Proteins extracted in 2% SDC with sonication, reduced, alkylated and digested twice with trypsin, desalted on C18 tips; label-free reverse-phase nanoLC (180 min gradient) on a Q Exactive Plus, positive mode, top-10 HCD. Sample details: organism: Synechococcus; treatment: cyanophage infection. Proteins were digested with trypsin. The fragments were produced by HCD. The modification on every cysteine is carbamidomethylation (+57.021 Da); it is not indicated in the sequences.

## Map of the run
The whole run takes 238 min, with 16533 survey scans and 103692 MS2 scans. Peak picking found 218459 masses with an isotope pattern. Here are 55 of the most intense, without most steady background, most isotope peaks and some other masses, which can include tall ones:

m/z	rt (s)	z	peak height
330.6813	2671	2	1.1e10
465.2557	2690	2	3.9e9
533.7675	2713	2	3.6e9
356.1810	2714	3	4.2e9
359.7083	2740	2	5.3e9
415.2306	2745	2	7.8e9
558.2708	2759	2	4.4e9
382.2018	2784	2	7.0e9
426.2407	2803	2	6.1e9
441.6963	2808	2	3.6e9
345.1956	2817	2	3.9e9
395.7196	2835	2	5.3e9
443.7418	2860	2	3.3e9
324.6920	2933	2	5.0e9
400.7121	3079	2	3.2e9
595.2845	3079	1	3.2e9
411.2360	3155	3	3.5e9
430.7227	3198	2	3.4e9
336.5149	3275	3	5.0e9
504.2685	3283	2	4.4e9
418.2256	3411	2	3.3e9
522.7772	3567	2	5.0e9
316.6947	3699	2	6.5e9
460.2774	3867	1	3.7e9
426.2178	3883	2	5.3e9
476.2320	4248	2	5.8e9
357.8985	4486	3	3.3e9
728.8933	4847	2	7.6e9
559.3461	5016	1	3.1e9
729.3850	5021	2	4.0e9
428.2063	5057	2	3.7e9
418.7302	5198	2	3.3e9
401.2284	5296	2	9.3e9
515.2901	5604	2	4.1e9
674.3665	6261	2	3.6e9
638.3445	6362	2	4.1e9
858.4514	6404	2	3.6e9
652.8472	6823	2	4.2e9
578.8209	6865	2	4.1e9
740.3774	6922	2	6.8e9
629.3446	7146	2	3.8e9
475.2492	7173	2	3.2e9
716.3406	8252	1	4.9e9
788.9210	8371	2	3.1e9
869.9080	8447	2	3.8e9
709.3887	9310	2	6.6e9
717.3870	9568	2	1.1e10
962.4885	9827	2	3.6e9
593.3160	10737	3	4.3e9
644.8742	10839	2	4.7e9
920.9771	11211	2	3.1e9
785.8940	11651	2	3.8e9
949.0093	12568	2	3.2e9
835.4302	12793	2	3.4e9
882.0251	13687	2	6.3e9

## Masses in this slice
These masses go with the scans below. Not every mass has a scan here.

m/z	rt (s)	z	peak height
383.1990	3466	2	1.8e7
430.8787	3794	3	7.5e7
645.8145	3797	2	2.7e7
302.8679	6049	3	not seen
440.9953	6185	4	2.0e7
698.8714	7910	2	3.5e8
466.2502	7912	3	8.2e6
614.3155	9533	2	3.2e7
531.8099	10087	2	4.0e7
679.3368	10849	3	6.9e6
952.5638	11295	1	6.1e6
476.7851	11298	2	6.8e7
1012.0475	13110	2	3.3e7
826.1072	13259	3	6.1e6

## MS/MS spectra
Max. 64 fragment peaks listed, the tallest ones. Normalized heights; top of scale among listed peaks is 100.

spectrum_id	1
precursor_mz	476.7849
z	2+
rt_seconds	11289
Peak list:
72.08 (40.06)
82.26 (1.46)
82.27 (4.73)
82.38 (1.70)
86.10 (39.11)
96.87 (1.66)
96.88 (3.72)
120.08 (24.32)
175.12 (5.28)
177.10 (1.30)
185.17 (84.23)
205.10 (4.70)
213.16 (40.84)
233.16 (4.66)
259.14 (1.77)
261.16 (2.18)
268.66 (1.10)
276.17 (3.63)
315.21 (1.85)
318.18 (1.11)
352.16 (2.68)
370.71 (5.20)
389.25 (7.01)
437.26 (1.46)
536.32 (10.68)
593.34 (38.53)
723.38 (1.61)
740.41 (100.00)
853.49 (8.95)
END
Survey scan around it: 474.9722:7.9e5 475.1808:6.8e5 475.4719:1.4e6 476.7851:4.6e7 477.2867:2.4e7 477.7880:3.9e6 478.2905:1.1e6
Assignment: VLFGFLTR
Conf.: confident
Also possible: nothing close
Identified fragments: 72.08 immonium V | 86.10 immonium L/I | 120.08 immonium F | 175.12 y1 | 177.10 int. FG-28 | 185.17 a2 | 205.10 int. FG | 213.16 b2 | 233.16 int. LF-28 | 259.14 y2-17 | 261.16 int. LF | 268.66 y4(2+) | 276.17 y2 | 318.18 int. LFG | 352.16 int. FGF | 370.71 y6(2+) | 389.25 y3 | 536.32 y4 | 593.34 y5 | 723.38 y6-17 | 740.41 y6 | 853.49 y7

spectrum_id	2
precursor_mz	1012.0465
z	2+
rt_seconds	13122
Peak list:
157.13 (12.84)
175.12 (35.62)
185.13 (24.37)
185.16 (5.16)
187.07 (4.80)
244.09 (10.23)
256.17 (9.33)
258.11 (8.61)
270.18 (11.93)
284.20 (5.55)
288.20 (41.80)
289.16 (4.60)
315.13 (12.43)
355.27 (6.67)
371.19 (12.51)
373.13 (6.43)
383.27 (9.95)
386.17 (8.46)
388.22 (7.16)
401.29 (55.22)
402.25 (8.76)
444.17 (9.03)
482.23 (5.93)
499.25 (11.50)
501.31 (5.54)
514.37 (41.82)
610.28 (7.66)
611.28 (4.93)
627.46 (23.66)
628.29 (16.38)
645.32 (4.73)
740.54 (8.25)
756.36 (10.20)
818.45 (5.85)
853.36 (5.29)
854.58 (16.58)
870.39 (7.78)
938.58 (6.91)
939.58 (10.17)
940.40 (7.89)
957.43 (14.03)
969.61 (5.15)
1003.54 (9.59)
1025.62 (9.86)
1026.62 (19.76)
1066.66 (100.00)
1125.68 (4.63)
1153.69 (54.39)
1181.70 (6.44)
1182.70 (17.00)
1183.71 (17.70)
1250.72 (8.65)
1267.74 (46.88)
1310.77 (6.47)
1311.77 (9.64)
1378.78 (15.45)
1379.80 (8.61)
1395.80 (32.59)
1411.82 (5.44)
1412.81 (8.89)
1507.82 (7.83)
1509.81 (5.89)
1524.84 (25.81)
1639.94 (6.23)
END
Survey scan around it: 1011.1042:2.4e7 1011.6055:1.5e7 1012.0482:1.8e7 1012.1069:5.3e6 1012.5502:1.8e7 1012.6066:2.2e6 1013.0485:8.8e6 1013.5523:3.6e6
Assignment: ALADQEQNSPDNLLLLLR
Conf.: confident
Also possible: nothing close
Identified fragments: 157.13 a2 | 175.12 y1 | 185.13 b2 | 187.07 int. AD | 244.09 int. DQ | 256.17 b3 | 258.11 int. QE | 288.20 y2 | 315.13 int. ADQ | 371.19 b4 | 373.13 int. DQE | 386.17 int. QEQ | 401.29 y3 | 444.17 int. ADQE | 482.23 b5-17 | 499.25 b5 | 514.37 y4 | 610.28 b6-18 | 627.46 y5 | 628.29 b6 | 740.54 y6 | 756.36 b7 | 853.36 b8-17 | 854.58 y7 | 870.39 b8 | 940.40 b9-17 | 957.43 b9 | 969.61 y8 | 1003.54 p-17(2+) | 1066.66 y9 | 1153.69 y10 | 1250.72 y11-17 | 1267.74 y11 | 1378.78 y12-17 | 1395.80 y12 | 1507.82 y13-17 | 1524.84 y13
Probable co-eluting peptide: VIGLLNTQGVSPVQLVLNR (2+, m/z 1010.60): 270.18 b3 | 289.16 y2 | 383.27 b4 | 402.25 y3 | 501.31 y4 | 938.58 y8 | 1025.62 y9 | 1181.70 y11

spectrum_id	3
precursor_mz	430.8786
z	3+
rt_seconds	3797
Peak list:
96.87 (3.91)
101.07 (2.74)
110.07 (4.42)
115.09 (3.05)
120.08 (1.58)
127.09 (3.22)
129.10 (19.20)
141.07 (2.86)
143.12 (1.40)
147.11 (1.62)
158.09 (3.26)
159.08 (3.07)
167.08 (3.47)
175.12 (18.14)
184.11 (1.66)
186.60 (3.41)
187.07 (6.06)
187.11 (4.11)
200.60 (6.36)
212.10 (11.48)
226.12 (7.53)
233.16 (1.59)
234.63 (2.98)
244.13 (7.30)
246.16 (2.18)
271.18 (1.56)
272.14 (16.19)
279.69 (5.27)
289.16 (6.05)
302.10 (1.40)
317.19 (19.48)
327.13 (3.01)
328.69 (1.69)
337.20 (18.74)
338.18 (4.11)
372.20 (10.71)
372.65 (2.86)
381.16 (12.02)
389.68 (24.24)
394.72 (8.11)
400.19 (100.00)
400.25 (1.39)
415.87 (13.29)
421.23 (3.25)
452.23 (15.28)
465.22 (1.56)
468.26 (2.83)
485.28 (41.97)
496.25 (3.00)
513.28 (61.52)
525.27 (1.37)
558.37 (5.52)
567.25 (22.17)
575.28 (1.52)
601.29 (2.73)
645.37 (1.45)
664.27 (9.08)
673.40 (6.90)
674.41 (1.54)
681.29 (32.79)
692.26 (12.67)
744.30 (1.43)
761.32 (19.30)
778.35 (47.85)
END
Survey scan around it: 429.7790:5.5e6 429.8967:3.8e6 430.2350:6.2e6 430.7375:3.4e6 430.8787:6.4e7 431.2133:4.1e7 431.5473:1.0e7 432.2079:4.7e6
Assignment: RDQLPNDNYR
Conf.: confident
Also possible: nothing close
Identified fragments: 101.07 immonium Q | 158.09 y1-17 | 175.12 y1 | 184.11 int. PN-28 | 200.60 b3(2+) | 212.10 int. PN | 272.14 b2 | 327.13 int. PND | 338.18 y2 | 372.20 a3 | 381.16 y6-17(2+) | 389.68 y6(2+) | 400.19 b3 | 452.23 y3 | 485.28 a4 | 496.25 b4-17 | 513.28 b4 | 567.25 y4 | 664.27 y5-17 | 681.29 y5 | 761.32 y6-17 | 778.35 y6

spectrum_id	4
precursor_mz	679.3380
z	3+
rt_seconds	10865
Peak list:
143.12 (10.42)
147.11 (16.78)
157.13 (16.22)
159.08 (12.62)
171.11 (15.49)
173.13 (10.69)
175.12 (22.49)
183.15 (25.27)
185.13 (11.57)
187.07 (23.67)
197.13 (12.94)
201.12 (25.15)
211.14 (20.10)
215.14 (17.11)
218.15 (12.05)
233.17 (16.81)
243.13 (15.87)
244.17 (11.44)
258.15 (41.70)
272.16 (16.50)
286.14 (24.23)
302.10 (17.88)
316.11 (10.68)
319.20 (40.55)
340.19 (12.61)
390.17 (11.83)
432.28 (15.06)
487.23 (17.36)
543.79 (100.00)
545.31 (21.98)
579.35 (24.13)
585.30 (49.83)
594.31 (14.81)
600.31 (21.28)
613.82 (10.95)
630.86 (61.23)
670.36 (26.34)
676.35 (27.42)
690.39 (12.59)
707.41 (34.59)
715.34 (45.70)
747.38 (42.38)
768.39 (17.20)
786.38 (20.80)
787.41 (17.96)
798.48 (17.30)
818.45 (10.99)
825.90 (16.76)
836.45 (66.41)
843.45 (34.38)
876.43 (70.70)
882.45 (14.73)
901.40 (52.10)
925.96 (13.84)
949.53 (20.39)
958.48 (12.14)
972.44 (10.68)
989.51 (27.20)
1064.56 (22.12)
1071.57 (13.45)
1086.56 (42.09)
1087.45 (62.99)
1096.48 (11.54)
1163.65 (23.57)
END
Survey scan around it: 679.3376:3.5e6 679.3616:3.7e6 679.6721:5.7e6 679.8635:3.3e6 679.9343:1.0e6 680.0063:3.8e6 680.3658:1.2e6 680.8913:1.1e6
Assignment: SRENLDADADLEQFLTAK
Conf.: confident
Also possible: nothing close
Identified fragments: 147.11 y1 | 201.12 y2-17 | 218.15 y2 | 302.10 int. DAD | 319.20 y3 | 432.28 y4 | 487.23 b4 | 579.35 y5 | 600.31 b5 | 690.39 y6-17 | 707.41 y6 | 715.34 b6 | 786.38 b7 | 818.45 y7-18 | 836.45 y7 | 901.40 b8 | 949.53 y8 | 972.44 b9 | 1064.56 y9

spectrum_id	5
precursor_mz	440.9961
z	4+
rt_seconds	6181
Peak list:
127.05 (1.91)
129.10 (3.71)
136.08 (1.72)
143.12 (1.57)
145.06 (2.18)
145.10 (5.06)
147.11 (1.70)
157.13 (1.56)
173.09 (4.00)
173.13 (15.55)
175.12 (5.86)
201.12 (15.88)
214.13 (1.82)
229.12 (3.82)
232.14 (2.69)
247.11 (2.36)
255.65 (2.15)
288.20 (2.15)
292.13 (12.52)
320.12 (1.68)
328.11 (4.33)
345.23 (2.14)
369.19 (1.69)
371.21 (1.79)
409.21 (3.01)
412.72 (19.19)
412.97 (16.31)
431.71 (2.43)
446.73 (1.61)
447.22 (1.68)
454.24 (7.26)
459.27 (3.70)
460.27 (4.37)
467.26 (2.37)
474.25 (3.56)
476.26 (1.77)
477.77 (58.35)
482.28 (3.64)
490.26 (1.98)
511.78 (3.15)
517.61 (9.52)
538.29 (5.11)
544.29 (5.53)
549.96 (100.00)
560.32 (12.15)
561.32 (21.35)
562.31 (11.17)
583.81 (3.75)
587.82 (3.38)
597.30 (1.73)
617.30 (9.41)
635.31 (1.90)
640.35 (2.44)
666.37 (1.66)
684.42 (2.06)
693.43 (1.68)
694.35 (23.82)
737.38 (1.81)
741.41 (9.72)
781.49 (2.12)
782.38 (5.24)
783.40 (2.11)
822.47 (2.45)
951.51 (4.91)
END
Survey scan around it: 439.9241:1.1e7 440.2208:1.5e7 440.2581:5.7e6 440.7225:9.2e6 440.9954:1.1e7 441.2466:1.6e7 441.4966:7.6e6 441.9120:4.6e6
Assignment: IPDRLPDGRPAVPW(+15.99)R
Conf.: leaning
Also possible: IPDRLPDGRPAVP(+15.99)WR (doubtful)
The fragments leave the site open.
Identified fragments (first sequence): 175.12 y1 | 214.13 int. GR | 369.19 int. PDR | 371.21 y6(2+) | 412.72 y14(4+) | 412.97 y14(4+) iso1 | 474.25 y3 | 477.77 y8(2+) | 482.28 b4 | 517.61 y13(3+) | 549.96 y14(3+) | 583.81 y10(2+) | 640.35 y11(2+) | 694.35 int. PDRLPD | 741.41 y6

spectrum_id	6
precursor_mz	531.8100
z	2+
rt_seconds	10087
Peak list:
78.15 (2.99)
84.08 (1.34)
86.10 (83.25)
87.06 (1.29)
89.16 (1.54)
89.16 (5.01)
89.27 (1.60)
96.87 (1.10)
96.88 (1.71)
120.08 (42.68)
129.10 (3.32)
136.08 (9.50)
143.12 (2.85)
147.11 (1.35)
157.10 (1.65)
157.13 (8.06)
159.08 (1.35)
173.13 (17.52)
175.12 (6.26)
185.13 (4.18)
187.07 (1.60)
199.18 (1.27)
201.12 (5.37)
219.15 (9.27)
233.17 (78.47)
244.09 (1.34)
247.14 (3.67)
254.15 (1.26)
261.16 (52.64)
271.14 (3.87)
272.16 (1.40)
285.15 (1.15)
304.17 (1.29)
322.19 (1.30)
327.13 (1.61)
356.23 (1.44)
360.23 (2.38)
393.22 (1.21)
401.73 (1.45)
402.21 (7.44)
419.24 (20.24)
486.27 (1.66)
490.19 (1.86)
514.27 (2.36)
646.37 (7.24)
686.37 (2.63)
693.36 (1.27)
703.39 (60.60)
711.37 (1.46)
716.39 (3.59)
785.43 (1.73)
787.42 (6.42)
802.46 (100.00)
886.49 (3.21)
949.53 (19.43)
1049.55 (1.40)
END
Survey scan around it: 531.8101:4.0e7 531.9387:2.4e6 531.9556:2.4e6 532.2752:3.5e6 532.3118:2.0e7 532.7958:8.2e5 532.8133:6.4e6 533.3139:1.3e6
Assignment: FLVGRPM(+15.99)VK
Conf.: tentative
Also possible: FLGVRPM(+15.99)VK (doubtful)
The order of two neighbouring residues is in doubt.
Identified fragments (first sequence): 84.08 immonium K-17 | 86.10 immonium L/I | 120.08 immonium F | 129.10 y1-18 | 147.11 y1 | 157.10 int. VG | 233.17 a2 | 261.16 b2 | 360.23 b3 | 393.22 y3 | 401.73 y7(2+) | 646.37 y5 | 686.37 y6-17 | 703.39 y6 | 785.43 y7-17 | 802.46 y7

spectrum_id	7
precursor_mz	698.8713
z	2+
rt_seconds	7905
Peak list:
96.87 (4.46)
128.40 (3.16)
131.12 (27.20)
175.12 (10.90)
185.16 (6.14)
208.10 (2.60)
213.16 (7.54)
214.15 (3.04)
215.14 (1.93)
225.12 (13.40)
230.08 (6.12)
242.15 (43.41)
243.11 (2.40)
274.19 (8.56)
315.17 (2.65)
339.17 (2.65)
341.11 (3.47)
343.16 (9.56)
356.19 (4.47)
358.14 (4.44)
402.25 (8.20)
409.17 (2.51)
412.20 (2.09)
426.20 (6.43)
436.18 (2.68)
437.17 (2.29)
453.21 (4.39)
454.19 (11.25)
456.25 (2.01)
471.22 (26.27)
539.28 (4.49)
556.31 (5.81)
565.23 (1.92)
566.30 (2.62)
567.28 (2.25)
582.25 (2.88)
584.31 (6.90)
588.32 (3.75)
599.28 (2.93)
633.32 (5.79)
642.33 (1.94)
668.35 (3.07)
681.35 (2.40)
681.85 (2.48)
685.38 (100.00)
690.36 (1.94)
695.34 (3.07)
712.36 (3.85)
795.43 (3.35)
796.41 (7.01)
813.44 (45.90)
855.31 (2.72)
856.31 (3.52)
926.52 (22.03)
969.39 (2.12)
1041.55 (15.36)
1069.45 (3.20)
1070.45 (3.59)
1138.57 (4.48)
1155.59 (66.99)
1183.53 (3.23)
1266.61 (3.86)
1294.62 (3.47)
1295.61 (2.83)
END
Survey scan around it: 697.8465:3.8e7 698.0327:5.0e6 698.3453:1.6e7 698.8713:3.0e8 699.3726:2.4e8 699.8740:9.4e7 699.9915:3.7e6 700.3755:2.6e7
Assignment: LQNDIQPWQVR
Conf.: confident
Also possible: nothing close
Identified fragments: 175.12 y1 | 214.15 a2 | 225.12 b2-17 | 230.08 int. ND | 242.15 b2 | 243.11 int. QN | 274.19 y2 | 339.17 b3-17 | 343.16 int. NDI | 356.19 b3 | 358.14 int. QND | 402.25 y3 | 412.20 int. QPW | 453.21 b4-18 | 454.19 b4-17 | 471.22 b4 | 556.31 a5 | 566.30 b5-18 | 567.28 b5-17 | 584.31 b5 | 588.32 y4 | 633.32 y10-18(2+) | 642.33 y10(2+) | 668.35 y5-17 | 685.38 y5 | 690.36 p-17(2+) | 695.34 b6-17 | 712.36 b6 | 796.41 y6-17 | 813.44 y6 | 926.52 y7 | 1041.55 y8 | 1138.57 y9-17 | 1155.59 y9 | 1266.61 y10-17

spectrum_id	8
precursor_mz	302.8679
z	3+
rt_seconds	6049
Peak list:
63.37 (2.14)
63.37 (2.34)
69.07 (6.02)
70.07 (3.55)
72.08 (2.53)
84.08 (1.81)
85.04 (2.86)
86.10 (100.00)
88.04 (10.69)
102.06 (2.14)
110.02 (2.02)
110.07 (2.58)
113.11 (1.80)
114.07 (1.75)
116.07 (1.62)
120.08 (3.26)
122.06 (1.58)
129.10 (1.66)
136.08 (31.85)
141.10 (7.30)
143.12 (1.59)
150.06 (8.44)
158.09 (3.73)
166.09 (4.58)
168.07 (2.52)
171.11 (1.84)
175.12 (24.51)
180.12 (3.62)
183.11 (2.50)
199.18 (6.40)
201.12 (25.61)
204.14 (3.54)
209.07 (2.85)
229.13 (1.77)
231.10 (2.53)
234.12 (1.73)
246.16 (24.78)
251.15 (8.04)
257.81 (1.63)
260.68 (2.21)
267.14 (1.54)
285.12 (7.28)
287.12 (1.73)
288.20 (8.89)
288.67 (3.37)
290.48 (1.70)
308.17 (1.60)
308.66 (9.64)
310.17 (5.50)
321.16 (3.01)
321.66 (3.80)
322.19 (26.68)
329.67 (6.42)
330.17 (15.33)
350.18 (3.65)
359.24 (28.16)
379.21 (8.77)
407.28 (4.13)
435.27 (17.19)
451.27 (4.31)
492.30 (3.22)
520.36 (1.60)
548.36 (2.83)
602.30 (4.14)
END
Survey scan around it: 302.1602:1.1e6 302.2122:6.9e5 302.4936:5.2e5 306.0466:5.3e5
Assignment: LHALILAR
Conf.: confident
Also possible: nothing close
Identified fragments: 86.10 immonium L/I | 110.07 immonium H | 158.09 y1-17 | 175.12 y1 | 180.12 y3(2+) | 229.13 y2-17 | 246.16 y2 | 251.15 b2 | 322.19 b3 | 359.24 y3 | 407.28 a4 | 435.27 b4 | 520.36 a5 | 548.36 b5

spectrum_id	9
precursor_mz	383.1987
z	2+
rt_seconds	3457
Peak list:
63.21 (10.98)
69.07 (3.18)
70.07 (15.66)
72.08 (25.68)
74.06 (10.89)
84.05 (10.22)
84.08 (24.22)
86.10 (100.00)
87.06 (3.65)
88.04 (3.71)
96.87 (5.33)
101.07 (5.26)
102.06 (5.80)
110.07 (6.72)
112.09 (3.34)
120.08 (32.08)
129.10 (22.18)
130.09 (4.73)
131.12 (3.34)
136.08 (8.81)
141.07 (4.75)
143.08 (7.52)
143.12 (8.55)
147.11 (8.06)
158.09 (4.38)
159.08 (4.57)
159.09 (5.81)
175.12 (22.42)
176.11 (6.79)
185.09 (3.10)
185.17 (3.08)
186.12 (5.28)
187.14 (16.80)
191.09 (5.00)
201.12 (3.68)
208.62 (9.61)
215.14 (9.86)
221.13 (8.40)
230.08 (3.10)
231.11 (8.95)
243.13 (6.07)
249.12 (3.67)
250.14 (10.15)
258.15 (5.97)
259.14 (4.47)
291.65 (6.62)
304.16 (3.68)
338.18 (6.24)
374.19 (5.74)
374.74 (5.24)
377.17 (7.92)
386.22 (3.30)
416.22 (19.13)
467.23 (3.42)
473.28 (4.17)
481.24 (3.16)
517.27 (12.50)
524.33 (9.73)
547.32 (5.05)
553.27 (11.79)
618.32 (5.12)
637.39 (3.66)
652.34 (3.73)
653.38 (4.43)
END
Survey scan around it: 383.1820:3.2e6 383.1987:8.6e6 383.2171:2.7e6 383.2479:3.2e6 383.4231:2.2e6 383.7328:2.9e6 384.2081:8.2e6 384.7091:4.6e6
Assignment: FTTPGSR
Conf.: fairly confident
Also possible: nothing close
Identified fragments: 70.07 immonium P | 74.06 immonium T | 112.09 immonium R-17 | 120.08 immonium F | 158.09 y1-17 | 175.12 y1 | 208.62 y4(2+) | 221.13 a2 | 231.11 b2-18 | 249.12 b2 | 250.14 y5-18(2+) | 259.14 y5(2+) | 374.19 p-18(2+) | 416.22 y4 | 517.27 y5 | 618.32 y6

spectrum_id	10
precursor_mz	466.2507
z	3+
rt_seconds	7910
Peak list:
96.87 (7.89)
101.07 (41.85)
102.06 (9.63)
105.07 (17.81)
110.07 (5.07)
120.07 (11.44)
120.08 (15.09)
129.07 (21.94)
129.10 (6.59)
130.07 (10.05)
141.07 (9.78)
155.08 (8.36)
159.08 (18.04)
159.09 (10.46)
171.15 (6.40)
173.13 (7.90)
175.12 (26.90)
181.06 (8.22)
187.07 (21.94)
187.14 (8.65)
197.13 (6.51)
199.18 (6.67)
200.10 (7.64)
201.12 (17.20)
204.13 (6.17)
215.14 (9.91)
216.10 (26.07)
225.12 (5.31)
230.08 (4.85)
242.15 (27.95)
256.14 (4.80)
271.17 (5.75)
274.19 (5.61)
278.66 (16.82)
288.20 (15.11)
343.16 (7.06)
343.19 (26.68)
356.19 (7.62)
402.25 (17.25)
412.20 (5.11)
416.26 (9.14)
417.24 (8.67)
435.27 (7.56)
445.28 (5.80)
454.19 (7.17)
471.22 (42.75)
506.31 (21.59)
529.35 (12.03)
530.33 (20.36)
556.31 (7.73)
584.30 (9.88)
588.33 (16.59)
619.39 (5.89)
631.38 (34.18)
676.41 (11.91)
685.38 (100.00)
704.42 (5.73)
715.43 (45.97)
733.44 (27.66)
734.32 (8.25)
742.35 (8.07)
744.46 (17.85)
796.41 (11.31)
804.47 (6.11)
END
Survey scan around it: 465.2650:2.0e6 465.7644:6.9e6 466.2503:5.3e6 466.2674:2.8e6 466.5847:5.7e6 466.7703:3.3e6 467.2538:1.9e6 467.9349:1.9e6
Same neutral mass as scan 7, at another charge and at about the same time. Shared peaks include that scan's b3, b4, b5, y1, y2, y3, y4 and y5.
Assignment: LQNDIQPWQVR
Conf.: confident
Also possible: nothing close
Identified fragments: 101.07 immonium Q | 159.09 immonium W | 175.12 y1 | 225.12 b2-17 | 242.15 b2 | 274.19 y2 | 343.16 int. NDI | 343.19 y5(2+) | 356.19 b3 | 402.25 y3 | 412.20 int. QPW | 454.19 b4-17 | 471.22 b4 | 556.31 a5 | 584.30 b5 | 588.33 y4 | 685.38 y5 | 796.41 y6-17
Probable co-eluting peptide: AGAGGLAFIR (2+, m/z 466.77): 129.07 b2 | 200.10 b3 | 288.20 y2 | 435.27 y3 | 506.31 y4 | 619.39 y5 | 676.41 y6 | 733.44 y7 | 804.47 y8

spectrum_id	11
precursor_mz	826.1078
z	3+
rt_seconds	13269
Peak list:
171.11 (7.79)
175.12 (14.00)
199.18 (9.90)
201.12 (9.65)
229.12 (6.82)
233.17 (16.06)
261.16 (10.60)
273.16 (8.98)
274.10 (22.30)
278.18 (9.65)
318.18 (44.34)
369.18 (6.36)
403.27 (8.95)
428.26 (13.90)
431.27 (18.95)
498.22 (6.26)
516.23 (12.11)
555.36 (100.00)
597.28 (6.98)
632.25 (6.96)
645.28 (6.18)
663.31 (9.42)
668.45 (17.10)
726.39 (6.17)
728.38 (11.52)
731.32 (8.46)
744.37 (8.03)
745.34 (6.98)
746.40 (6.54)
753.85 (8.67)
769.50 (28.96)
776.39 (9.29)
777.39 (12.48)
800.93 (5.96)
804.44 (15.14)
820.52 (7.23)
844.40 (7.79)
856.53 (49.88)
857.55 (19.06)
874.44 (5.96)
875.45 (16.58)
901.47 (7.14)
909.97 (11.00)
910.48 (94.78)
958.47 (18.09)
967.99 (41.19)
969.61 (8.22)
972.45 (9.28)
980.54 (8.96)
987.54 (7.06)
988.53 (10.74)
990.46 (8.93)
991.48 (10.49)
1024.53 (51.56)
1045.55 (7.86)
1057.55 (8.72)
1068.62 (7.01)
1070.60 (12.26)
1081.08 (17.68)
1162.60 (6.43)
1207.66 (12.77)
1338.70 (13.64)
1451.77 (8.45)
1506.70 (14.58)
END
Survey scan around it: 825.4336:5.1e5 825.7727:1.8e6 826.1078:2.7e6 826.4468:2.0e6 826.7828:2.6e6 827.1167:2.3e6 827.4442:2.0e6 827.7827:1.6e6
Assignment: SADLEFIVKDESGDLSTLPGLLR picked at isotope +1
Conf.: fairly confident
Also possible: nothing close
Identified fragments: 175.12 y1 | 274.10 b3 | 278.18 y5(2+) | 369.18 b4-18 | 498.22 b5-18 | 516.23 b5 | 555.36 y5 | 645.28 b6-18 | 668.45 y6 | 745.34 b14-17(2+) | 753.85 b14(2+) | 769.50 y7 | 776.39 b7 | 777.39 b7 iso1 | 800.93 y15(2+) | 856.53 y8 | 875.45 b8 | 969.61 y9 | 980.54 y18(2+) | 1506.70 b14

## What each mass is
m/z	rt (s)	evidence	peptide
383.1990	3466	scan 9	FTTPGSR
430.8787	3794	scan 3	RDQLPNDNYR
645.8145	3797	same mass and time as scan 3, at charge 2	RDQLPNDNYR
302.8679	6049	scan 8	LHALILAR
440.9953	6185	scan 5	IPDRLPDGRPAVPW(+15.99)R (uncertain)
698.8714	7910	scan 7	LQNDIQPWQVR
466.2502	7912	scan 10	LQNDIQPWQVR
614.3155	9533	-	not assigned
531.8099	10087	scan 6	FLVGRPM(+15.99)VK (uncertain)
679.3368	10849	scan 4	SRENLDADADLEQFLTAK
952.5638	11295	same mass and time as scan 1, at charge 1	VLFGFLTR
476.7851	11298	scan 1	VLFGFLTR
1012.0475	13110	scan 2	ALADQEQNSPDNLLLLLR
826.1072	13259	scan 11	SADLEFIVKDESGDLSTLPGLLR picked at isotope +1